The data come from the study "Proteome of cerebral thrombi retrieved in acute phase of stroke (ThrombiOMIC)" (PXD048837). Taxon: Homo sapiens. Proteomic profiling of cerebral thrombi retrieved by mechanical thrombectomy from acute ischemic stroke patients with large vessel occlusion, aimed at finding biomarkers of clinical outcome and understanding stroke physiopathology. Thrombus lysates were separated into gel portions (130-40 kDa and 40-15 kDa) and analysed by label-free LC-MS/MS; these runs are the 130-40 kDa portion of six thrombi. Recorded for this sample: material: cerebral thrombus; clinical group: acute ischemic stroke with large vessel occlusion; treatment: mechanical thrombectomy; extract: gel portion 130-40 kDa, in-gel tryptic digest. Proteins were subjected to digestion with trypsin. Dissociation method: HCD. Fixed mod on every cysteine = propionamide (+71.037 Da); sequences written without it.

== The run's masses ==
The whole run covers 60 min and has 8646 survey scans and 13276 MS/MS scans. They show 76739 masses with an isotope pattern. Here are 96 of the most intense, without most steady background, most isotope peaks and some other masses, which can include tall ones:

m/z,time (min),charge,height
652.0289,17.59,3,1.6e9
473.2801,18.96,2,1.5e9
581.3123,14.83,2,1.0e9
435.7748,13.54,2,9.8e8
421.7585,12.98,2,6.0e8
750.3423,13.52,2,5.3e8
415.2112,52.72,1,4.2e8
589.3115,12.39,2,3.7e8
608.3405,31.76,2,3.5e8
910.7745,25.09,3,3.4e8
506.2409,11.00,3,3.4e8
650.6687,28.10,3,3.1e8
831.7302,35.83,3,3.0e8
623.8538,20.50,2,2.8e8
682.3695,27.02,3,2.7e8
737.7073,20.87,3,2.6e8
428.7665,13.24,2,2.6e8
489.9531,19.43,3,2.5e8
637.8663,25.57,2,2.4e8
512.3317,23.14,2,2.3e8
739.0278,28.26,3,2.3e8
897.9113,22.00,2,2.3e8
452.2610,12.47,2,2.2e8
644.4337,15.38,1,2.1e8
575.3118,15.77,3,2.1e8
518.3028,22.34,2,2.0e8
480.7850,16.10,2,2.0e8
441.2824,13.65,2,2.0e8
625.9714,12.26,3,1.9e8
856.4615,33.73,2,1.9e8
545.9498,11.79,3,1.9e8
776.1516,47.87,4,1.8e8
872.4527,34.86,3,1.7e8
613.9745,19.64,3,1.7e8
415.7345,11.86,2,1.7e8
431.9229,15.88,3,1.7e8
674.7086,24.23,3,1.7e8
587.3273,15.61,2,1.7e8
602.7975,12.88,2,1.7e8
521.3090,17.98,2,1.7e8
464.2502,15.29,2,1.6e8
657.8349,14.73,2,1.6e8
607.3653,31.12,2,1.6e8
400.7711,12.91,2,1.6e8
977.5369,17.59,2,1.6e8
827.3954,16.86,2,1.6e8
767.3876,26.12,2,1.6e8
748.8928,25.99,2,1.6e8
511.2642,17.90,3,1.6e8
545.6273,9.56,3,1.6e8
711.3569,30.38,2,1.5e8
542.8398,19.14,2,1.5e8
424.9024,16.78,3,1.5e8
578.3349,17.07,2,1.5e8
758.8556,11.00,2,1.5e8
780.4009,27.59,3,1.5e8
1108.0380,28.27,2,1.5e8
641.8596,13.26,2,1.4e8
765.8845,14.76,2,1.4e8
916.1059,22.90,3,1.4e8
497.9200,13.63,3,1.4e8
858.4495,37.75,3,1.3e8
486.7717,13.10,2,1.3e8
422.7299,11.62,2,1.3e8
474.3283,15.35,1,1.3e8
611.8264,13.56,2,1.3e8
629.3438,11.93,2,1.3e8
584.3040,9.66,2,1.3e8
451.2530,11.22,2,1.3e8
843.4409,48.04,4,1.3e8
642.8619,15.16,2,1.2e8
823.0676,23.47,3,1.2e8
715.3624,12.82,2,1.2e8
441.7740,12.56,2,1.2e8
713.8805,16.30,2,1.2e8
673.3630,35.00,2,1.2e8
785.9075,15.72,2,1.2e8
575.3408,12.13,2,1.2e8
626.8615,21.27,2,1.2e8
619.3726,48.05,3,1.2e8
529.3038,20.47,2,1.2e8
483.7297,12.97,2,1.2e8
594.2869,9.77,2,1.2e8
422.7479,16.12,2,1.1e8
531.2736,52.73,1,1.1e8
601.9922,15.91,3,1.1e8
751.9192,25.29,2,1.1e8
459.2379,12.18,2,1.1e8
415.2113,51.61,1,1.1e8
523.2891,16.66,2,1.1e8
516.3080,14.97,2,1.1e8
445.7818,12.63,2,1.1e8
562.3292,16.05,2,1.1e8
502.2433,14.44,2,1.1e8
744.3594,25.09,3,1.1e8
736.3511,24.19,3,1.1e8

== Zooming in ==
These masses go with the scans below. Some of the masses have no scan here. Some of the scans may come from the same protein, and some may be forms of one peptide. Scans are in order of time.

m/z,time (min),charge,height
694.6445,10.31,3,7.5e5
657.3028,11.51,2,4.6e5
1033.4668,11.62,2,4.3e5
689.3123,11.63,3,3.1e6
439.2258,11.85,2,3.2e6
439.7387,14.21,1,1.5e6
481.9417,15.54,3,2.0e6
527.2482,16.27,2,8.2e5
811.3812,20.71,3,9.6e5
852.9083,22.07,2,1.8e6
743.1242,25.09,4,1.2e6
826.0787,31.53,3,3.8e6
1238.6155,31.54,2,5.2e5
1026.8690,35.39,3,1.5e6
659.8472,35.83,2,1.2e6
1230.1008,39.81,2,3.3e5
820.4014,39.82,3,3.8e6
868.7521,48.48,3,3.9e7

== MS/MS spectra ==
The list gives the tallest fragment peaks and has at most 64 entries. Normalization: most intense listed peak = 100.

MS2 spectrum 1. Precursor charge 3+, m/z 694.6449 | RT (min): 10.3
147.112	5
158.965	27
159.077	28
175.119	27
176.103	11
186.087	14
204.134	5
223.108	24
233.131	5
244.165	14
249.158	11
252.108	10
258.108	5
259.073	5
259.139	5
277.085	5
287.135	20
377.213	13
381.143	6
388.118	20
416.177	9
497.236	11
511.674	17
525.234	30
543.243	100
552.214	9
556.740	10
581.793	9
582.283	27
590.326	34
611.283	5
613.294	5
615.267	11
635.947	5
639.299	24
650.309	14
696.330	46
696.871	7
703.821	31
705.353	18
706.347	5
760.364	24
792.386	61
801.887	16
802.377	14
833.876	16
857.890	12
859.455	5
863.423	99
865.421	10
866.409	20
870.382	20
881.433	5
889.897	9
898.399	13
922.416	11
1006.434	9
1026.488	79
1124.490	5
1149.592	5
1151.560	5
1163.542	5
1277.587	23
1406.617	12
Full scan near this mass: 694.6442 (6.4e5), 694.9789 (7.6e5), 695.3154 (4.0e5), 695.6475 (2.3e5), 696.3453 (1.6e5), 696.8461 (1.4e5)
Ions assigned: [(175.119, "y1"), (377.213, "y3"), (590.326, "y5"), (705.353, "y6"), (792.386, "y7"), (863.423, "y8"), (1026.488, "y9"), (1163.542, "y10"), (582.283, "y10^2+"), (1277.587, "y12"), (639.299, "y12^2+"), (1406.617, "y13"), (703.821, "y13^2+"), (760.364, "y14^2+"), (833.876, "y15^2+"), (898.399, "y16^2+"), (159.077, "b2"), (287.135, "b3"), (416.177, "b4"), (889.897, "y16-17^2+"), (259.139, "a3"), (186.087, "GQ internal"), (252.108, "GGH internal"), (258.108, "QE internal"), (259.073, "EM[+15.9949]-18 internal"), (277.085, "EM[+15.9949] internal")]
Best match: TGQEM[+15.9949]IEGGHYASDNVTTR, probability 0.99

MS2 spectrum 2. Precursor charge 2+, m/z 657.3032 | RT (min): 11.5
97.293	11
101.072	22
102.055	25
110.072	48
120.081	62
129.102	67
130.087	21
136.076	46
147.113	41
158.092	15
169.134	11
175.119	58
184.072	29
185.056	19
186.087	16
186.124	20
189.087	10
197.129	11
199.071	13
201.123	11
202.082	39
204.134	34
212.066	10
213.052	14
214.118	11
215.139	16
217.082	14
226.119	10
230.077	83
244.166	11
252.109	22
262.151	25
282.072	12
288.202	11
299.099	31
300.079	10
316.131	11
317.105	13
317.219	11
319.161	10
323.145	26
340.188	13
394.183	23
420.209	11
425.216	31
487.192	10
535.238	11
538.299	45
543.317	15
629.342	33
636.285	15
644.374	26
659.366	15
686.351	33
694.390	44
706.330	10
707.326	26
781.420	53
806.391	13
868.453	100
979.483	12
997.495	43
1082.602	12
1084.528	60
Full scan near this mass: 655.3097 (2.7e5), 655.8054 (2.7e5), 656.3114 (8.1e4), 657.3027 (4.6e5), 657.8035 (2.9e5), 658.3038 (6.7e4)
Ions assigned: [(175.119, "y1"), (262.151, "y2"), (425.216, "y3"), (538.299, "y4"), (694.390, "y6"), (781.420, "y7"), (868.453, "y8"), (997.495, "y9"), (1084.528, "y10"), (230.077, "b2"), (317.105, "b3"), (158.092, "y1-17"), (979.483, "y9-18"), (212.066, "b2-18"), (213.052, "b2-17"), (299.099, "b3-18"), (300.079, "b3-17"), (202.082, "a2"), (189.087, "SE-28 internal"), (199.071, "SE-18 internal"), (217.082, "SE internal"), (102.055, "immonium E"), (136.076, "immonium Y")]
Best match: NDSESSGVLYSR, probability 0.99

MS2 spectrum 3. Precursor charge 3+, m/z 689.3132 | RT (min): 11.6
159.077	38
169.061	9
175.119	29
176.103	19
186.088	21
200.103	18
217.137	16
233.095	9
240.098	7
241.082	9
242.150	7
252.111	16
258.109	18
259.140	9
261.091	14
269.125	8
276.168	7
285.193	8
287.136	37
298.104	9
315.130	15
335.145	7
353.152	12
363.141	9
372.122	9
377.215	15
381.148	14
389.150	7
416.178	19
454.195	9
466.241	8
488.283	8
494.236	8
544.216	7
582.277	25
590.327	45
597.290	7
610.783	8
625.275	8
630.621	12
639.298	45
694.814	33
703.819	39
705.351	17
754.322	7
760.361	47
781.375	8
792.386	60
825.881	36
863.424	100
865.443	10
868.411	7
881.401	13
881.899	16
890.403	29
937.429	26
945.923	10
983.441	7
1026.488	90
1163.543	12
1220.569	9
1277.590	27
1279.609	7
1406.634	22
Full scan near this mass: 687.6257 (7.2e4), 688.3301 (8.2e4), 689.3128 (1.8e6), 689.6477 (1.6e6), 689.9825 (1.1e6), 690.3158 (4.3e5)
Compared with scan 1, the neutral mass is about 16.00 Da lighter. Recurring here: that scan's y9, y10, y10^2+, y12, y12^2+, y13, y13^2+ and y14^2+. Shifted by that mass, divided by the ion's charge: that scan's y15^2+ to 825.881, y16^2+ to 890.403.
Ions assigned: [(175.119, "y1"), (276.168, "y2"), (377.215, "y3"), (590.327, "y5"), (705.351, "y6"), (792.386, "y7"), (863.424, "y8"), (1026.488, "y9"), (1163.543, "y10"), (582.277, "y10^2+"), (1220.569, "y11"), (610.783, "y11^2+"), (1277.590, "y12"), (639.298, "y12^2+"), (1406.634, "y13"), (703.819, "y13^2+"), (760.361, "y14^2+"), (825.881, "y15^2+"), (890.403, "y16^2+"), (159.077, "b2"), (287.136, "b3"), (416.178, "b4"), (694.814, "y13-18^2+"), (881.401, "y16-18^2+"), (881.899, "y16-17^2+"), (945.923, "y17-17^2+"), (269.125, "b3-18"), (259.140, "a3"), (186.088, "GQ internal"), (233.095, "EM-28 internal"), (240.098, "QE-18 internal"), (252.111, "GGH internal"), (258.109, "QE internal"), (261.091, "EM internal"), (315.130, "GQE internal"), (389.150, "QEM internal")]
Best match: TGQEMIEGGHYASDNVTTR, probability 0.99

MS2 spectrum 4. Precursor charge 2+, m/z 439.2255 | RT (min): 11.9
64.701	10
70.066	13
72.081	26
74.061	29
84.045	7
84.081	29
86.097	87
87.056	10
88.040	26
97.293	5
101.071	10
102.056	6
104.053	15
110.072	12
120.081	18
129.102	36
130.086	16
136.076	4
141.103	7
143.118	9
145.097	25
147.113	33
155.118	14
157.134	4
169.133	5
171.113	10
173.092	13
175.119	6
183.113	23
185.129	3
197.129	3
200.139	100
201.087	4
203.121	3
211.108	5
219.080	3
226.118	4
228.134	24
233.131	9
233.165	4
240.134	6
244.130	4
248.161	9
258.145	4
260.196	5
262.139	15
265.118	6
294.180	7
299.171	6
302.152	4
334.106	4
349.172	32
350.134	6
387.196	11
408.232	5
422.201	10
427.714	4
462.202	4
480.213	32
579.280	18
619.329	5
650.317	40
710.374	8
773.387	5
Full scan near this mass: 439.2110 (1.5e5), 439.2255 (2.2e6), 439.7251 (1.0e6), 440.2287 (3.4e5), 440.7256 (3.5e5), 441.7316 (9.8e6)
Ions assigned: [(147.113, "y1"), (262.139, "y2"), (349.172, "y3"), (480.213, "y4"), (579.280, "y5"), (650.317, "y6"), (228.134, "b2"), (299.171, "b3"), (129.102, "y1-18"), (130.086, "y1-17"), (244.130, "y2-18"), (462.202, "y4-18"), (211.108, "b2-17"), (87.056, "a1"), (200.139, "a2"), (143.118, "AV-28 internal"), (157.134, "LA-28 internal"), (171.113, "AV internal"), (185.129, "LA internal"), (219.080, "MS internal"), (302.152, "AVM internal"), (334.106, "MSD internal"), (72.081, "immonium V"), (84.081, "immonium K-17"), (86.097, "immonium L/I"), (88.040, "immonium D"), (104.053, "immonium M")]
Best match: NLAVMSDK, probability 0.99

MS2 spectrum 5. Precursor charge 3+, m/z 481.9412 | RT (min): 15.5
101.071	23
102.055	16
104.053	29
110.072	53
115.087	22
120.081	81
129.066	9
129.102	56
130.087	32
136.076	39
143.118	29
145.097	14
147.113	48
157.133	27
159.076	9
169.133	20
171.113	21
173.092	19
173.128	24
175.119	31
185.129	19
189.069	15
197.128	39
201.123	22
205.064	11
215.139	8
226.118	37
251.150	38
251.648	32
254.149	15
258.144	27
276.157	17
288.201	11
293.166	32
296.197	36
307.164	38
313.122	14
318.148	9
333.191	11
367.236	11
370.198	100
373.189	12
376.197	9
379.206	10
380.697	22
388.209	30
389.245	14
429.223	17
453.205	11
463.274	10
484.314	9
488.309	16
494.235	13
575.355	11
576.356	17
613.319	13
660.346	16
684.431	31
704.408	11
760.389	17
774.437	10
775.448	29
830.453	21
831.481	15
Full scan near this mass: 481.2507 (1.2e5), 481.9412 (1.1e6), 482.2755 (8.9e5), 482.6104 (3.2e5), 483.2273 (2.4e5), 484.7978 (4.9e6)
Ions assigned: [(147.113, "y1"), (276.157, "y2"), (389.245, "y3"), (488.309, "y4"), (684.431, "y6"), (251.150, "b2"), (388.209, "b3"), (613.319, "b5"), (307.164, "b5^2+"), (760.389, "b6"), (380.697, "b6^2+"), (429.223, "b7^2+"), (129.102, "y1-18"), (130.087, "y1-17"), (258.144, "y2-18"), (370.198, "b3-18"), (169.133, "PV-28 internal"), (197.128, "PV internal"), (226.118, "PQ internal"), (296.197, "PVV internal"), (373.189, "PQF internal"), (101.071, "immonium Q"), (102.055, "immonium E"), (110.072, "immonium H"), (120.081, "immonium F")]
Best match: HLHPQFPVVIEK, probability 0.99

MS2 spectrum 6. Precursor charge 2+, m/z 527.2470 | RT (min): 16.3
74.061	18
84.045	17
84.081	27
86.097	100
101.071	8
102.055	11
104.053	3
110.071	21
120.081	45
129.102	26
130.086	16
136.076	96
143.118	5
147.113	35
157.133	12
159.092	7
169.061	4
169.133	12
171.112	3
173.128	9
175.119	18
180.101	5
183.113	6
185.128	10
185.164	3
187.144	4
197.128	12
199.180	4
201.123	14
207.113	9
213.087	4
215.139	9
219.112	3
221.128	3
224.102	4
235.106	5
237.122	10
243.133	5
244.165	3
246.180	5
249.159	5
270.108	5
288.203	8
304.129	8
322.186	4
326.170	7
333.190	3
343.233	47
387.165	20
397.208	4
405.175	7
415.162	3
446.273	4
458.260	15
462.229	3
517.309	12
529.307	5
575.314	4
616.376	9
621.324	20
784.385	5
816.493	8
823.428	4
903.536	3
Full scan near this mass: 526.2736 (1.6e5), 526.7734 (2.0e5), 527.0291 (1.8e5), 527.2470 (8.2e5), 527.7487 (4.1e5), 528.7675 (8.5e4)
Ions assigned: [(147.113, "y1"), (246.180, "y2"), (343.233, "y3"), (458.260, "y4"), (621.324, "y5"), (784.385, "y6"), (169.061, "b2"), (270.108, "b3"), (129.102, "y1-18"), (130.086, "y1-17"), (415.162, "b4-18"), (84.045, "a1"), (74.061, "immonium T"), (84.081, "immonium K-17"), (101.071, "immonium Q"), (136.076, "immonium Y")]
Best match: [-17.0265]-QGTYYDPVK, probability 0.99
Probable co-eluting peptide: FSSLVAATVR, charge 2, m/z 525.80; its peaks: y1 175.119, b2 235.106, y4 446.273, y5 517.309, y6 616.376, y8 816.493

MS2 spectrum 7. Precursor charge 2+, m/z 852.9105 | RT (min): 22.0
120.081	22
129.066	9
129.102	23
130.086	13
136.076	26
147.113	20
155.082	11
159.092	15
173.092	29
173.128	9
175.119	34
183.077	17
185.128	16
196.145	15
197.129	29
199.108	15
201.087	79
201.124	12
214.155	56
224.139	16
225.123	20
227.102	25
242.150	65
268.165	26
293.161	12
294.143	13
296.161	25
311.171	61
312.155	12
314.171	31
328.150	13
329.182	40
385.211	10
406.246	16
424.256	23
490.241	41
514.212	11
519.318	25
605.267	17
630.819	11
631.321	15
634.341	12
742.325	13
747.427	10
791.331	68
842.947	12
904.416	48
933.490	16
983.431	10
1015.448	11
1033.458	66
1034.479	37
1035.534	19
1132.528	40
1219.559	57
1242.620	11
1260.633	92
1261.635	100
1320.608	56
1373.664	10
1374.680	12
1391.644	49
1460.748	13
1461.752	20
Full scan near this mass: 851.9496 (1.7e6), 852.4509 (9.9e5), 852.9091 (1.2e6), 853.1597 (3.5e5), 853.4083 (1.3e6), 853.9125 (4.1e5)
Ions assigned: [(175.119, "y1"), (490.241, "y3"), (605.267, "y4"), (791.331, "y6"), (904.416, "y7"), (1033.458, "y8"), (1132.528, "y9"), (1219.559, "y10"), (1320.608, "y11"), (1391.644, "y12"), (201.087, "b2"), (314.171, "b3"), (385.211, "b4"), (1015.448, "y8-18"), (183.077, "b2-18"), (296.161, "b3-18"), (173.092, "a2"), (159.092, "immonium W")]
Best match: EAIATSVELGEDWER, probability 0.99
Probable co-eluting peptide: QLSLPETGELDSATLK, charge 2, m/z 851.45; its peaks: y1 147.113, b2 242.150, b3 329.182, y5 519.318, y6 634.341, y7 747.427, y9 933.490, y12 1260.633, y14 1460.748

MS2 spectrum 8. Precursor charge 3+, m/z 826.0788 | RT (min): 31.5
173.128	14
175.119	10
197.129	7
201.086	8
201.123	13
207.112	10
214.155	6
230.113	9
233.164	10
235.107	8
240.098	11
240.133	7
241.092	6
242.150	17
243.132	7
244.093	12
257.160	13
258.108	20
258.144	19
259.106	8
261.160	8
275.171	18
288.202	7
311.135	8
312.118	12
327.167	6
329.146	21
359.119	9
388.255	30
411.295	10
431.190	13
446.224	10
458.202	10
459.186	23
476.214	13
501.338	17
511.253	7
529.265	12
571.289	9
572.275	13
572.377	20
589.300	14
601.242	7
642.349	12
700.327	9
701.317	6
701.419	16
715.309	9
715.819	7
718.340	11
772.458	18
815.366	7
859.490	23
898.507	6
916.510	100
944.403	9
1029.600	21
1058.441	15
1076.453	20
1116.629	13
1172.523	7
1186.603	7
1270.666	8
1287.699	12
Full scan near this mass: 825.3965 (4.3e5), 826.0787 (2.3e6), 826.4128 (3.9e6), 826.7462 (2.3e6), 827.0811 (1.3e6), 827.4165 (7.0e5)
Ions assigned: [(275.171, "y2"), (388.255, "y3"), (501.338, "y4"), (572.377, "y5"), (701.419, "y6"), (772.458, "y7"), (859.490, "y8"), (916.510, "y9"), (1029.600, "y10"), (1116.629, "y11"), (1287.699, "y13"), (258.108, "b2"), (329.146, "b3"), (476.214, "b4"), (589.300, "b5"), (718.340, "b6"), (1076.453, "b9"), (257.160, "y2-18"), (258.144, "y2-17"), (898.507, "y9-18"), (1270.666, "y13-17"), (240.098, "b2-18"), (311.135, "b3-18"), (312.118, "b3-17"), (458.202, "b4-18"), (459.186, "b4-17"), (571.289, "b5-18"), (572.275, "b5-17"), (700.327, "b6-18"), (701.317, "b6-17"), (944.403, "b8-17"), (1058.441, "b9-18"), (230.113, "a2"), (173.128, "SL-28 internal"), (201.086, "EA internal"), (201.123, "SL internal"), (214.155, "LQ-28 internal"), (233.164, "FL-28 internal"), (241.092, "GNS-18 internal"), (242.150, "LQ internal"), (243.132, "LE internal"), (244.093, "EN internal"), (259.106, "GNS internal"), (261.160, "FL internal"), (359.119, "NED internal")]
Best match: QEAFLENEDLGNSLGSAEALLQK, probability 0.99

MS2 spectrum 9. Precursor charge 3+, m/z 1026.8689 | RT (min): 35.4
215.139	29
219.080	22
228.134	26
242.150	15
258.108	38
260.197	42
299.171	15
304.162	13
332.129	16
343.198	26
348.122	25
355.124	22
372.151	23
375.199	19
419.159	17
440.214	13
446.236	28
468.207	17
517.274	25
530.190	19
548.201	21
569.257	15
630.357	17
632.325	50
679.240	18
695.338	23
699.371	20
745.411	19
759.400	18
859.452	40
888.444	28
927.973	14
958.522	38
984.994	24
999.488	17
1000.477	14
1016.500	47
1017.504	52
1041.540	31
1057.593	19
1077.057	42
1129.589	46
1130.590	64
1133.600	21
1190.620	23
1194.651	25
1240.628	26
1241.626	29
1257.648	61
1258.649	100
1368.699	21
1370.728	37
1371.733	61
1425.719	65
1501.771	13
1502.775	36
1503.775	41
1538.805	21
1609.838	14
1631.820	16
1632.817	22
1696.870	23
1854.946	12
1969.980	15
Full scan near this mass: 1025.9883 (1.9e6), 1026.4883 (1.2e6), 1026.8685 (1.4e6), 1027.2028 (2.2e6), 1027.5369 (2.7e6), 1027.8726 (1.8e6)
Ions assigned: [(260.197, "y2"), (632.325, "y6"), (745.411, "y7"), (859.452, "y8"), (958.522, "y9"), (1057.593, "y10"), (1194.651, "y11"), (1368.699, "y12"), (1425.719, "y13"), (1538.805, "y14"), (1609.838, "y15"), (1696.870, "y16"), (1854.946, "y18"), (927.973, "y18^2+"), (984.994, "y19^2+"), (1041.540, "y20^2+"), (1077.057, "y21^2+"), (1133.600, "y22^2+"), (1190.620, "y23^2+"), (215.139, "b2"), (343.198, "b3"), (699.371, "b6"), (569.257, "b5-17"), (242.150, "AIG internal"), (258.108, "GAE internal"), (299.171, "NLA internal"), (372.151, "QEN internal"), (468.207, "GCHV internal")]
Best match: TIQENLNLALNSASAIGCHVVNIGAEDLK, probability 0.99

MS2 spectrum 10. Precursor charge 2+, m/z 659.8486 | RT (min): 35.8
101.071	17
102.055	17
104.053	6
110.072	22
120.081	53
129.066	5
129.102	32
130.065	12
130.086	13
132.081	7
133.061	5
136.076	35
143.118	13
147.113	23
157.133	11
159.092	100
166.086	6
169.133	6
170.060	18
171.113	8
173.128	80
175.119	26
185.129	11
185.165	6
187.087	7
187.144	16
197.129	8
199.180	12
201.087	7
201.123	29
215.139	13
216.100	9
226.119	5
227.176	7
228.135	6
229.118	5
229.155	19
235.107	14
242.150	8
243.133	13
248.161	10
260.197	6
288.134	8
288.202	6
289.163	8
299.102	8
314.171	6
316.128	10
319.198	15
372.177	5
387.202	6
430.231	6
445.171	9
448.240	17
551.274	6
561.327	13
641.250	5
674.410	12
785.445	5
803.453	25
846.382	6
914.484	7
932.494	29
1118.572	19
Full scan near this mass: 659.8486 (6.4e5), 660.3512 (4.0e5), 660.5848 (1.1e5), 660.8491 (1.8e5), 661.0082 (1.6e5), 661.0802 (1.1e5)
Ions assigned: [(147.113, "y1"), (248.161, "y2"), (319.198, "y3"), (448.240, "y4"), (561.327, "y5"), (674.410, "y6"), (803.453, "y7"), (932.494, "y8"), (1118.572, "y9"), (201.123, "b2"), (387.202, "b3"), (129.102, "y1-18"), (130.086, "y1-17"), (430.231, "y4-18"), (785.445, "y7-18"), (914.484, "y8-18"), (551.274, "y9-17^2+"), (173.128, "a2"), (199.180, "LL-28 internal"), (201.087, "EA internal"), (215.139, "EL-28 internal"), (227.176, "LL internal"), (243.133, "EL internal"), (288.134, "WE-28 internal"), (314.171, "LEA internal"), (316.128, "WE internal"), (372.177, "EEL internal"), (445.171, "WEE internal"), (102.055, "immonium E"), (159.092, "immonium W")]
Best match: SLWEELLEATK, probability 0.99

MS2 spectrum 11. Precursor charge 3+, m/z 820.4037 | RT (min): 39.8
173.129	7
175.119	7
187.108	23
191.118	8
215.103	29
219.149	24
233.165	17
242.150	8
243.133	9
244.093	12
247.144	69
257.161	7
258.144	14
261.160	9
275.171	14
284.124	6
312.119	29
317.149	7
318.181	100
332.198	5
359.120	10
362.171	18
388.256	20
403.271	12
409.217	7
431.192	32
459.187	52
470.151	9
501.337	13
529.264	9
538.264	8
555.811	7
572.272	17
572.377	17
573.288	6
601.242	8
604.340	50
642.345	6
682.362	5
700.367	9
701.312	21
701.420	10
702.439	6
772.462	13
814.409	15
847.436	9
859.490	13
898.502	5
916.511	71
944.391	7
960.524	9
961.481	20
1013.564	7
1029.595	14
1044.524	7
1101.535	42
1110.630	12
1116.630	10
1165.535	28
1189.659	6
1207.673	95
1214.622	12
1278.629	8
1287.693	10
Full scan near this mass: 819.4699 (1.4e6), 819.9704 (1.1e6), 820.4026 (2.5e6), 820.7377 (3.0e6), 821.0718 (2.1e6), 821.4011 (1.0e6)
Compared with scan 8, this peptide measures about 17.03 Da lighter. Recurring here: that scan's y5, y6, y7, y8, y9, y10, y11 and y13. Shifted by that mass: scan 8's b3 to 312.119, b4 to 459.187, b5 to 572.272, b6 to 701.312.
Ions assigned: [(275.171, "y2"), (388.256, "y3"), (501.337, "y4"), (572.377, "y5"), (701.420, "y6"), (772.462, "y7"), (859.490, "y8"), (916.511, "y9"), (1029.595, "y10"), (1116.630, "y11"), (1287.693, "y13"), (312.119, "b3"), (459.187, "b4"), (572.272, "b5"), (701.312, "b6"), (257.161, "y2-18"), (258.144, "y2-17"), (898.502, "y9-18"), (284.124, "a3"), (431.192, "a4"), (332.198, "AFL internal"), (359.120, "NED internal")]
Best match: [-17.0265]-QEAFLENEDLGNSLGSAEALLQK, probability 0.99

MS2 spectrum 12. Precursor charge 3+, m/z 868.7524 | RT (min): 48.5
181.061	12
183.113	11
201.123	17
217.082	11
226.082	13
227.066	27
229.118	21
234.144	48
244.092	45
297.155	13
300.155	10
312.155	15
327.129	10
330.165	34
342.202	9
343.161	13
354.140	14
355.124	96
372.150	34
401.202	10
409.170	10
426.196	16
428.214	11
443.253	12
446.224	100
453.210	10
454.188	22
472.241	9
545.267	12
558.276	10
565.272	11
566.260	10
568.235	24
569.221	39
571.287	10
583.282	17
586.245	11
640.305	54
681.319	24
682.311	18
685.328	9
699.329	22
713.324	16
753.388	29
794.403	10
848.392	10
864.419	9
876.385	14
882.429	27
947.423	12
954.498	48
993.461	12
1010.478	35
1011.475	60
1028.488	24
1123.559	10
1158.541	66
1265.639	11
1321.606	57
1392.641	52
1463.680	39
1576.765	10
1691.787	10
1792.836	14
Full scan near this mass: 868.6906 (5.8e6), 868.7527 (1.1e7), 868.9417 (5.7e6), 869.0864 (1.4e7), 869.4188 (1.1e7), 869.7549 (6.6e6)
Ions assigned: [(234.144, "y2"), (446.224, "y4"), (583.282, "y5"), (640.305, "y6"), (753.388, "y7"), (882.429, "y8"), (1011.475, "y9"), (1158.541, "y10"), (1321.606, "y11"), (1392.641, "y12"), (1463.680, "y13"), (1576.765, "y14"), (1691.787, "y15"), (1792.836, "y16"), (244.092, "b2"), (372.150, "b3"), (586.245, "b5"), (699.329, "b6"), (1028.488, "b9"), (428.214, "y4-18"), (565.272, "y5-18"), (566.260, "y5-17"), (864.419, "y8-18"), (993.461, "y9-18"), (226.082, "b2-18"), (227.066, "b2-17"), (354.140, "b3-18"), (355.124, "b3-17"), (453.210, "b4-18"), (454.188, "b4-17"), (568.235, "b5-18"), (569.221, "b5-17"), (681.319, "b6-18"), (794.403, "b7-18"), (1010.478, "b9-18"), (1123.559, "b10-18"), (1265.639, "b12-18"), (201.123, "DI-28 internal"), (217.082, "TD internal"), (229.118, "DI internal"), (300.155, "DLA internal"), (312.155, "LTD-18 internal"), (330.165, "LTD internal"), (342.202, "DIL internal"), (343.161, "DQV internal"), (401.202, "TDLA internal"), (443.253, "DILT internal")]
Best match: QDQVDILTDLAAYFEEIGHPDSK, probability 0.99

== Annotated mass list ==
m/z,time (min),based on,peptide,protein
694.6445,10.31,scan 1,TGQEM[+15.9949]IEGGHYASDNVTTR,SPTA1
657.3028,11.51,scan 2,NDSESSGVLYSR,CRLF3
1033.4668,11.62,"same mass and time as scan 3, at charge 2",TGQEMIEGGHYASDNVTTR,SPTA1
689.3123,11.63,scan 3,TGQEMIEGGHYASDNVTTR,SPTA1
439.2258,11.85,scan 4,NLAVMSDK,SPTA1
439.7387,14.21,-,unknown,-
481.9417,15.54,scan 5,HLHPQFPVVIEK,LTBP1
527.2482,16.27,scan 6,[-17.0265]-QGTYYDPVK,LTBP1
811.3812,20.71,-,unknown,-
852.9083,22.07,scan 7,EAIATSVELGEDWER,SPTA1
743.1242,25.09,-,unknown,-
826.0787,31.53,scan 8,QEAFLENEDLGNSLGSAEALLQK,SPTA1
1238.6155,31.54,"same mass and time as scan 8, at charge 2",QEAFLENEDLGNSLGSAEALLQK,SPTA1
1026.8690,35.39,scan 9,TIQENLNLALNSASAIGCHVVNIGAEDLK,LCP1
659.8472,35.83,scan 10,SLWEELLEATK,SPTA1
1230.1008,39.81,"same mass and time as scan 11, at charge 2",[-17.0265]-QEAFLENEDLGNSLGSAEALLQK,SPTA1
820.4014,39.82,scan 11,[-17.0265]-QEAFLENEDLGNSLGSAEALLQK,SPTA1
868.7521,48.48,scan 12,QDQVDILTDLAAYFEEIGHPDSK,SPTA1

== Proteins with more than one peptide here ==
- Scans 1, 3, 4, 7, 8, 10, 11 and 12: 6 peptides of Spectrin alpha chain, erythrocytic 1 (SPTA1, P02549). These scans cover residues 178-192, 312-319, 495-517, 643-661, 667-677 and 740-762 of its 2419 residues.
- Scans 5 and 6: 2 peptides of Latent-transforming growth factor beta-binding protein 1 (LTBP1, Q14766). These scans cover residues 833-844 and 1454-1462 of its 1721 residues.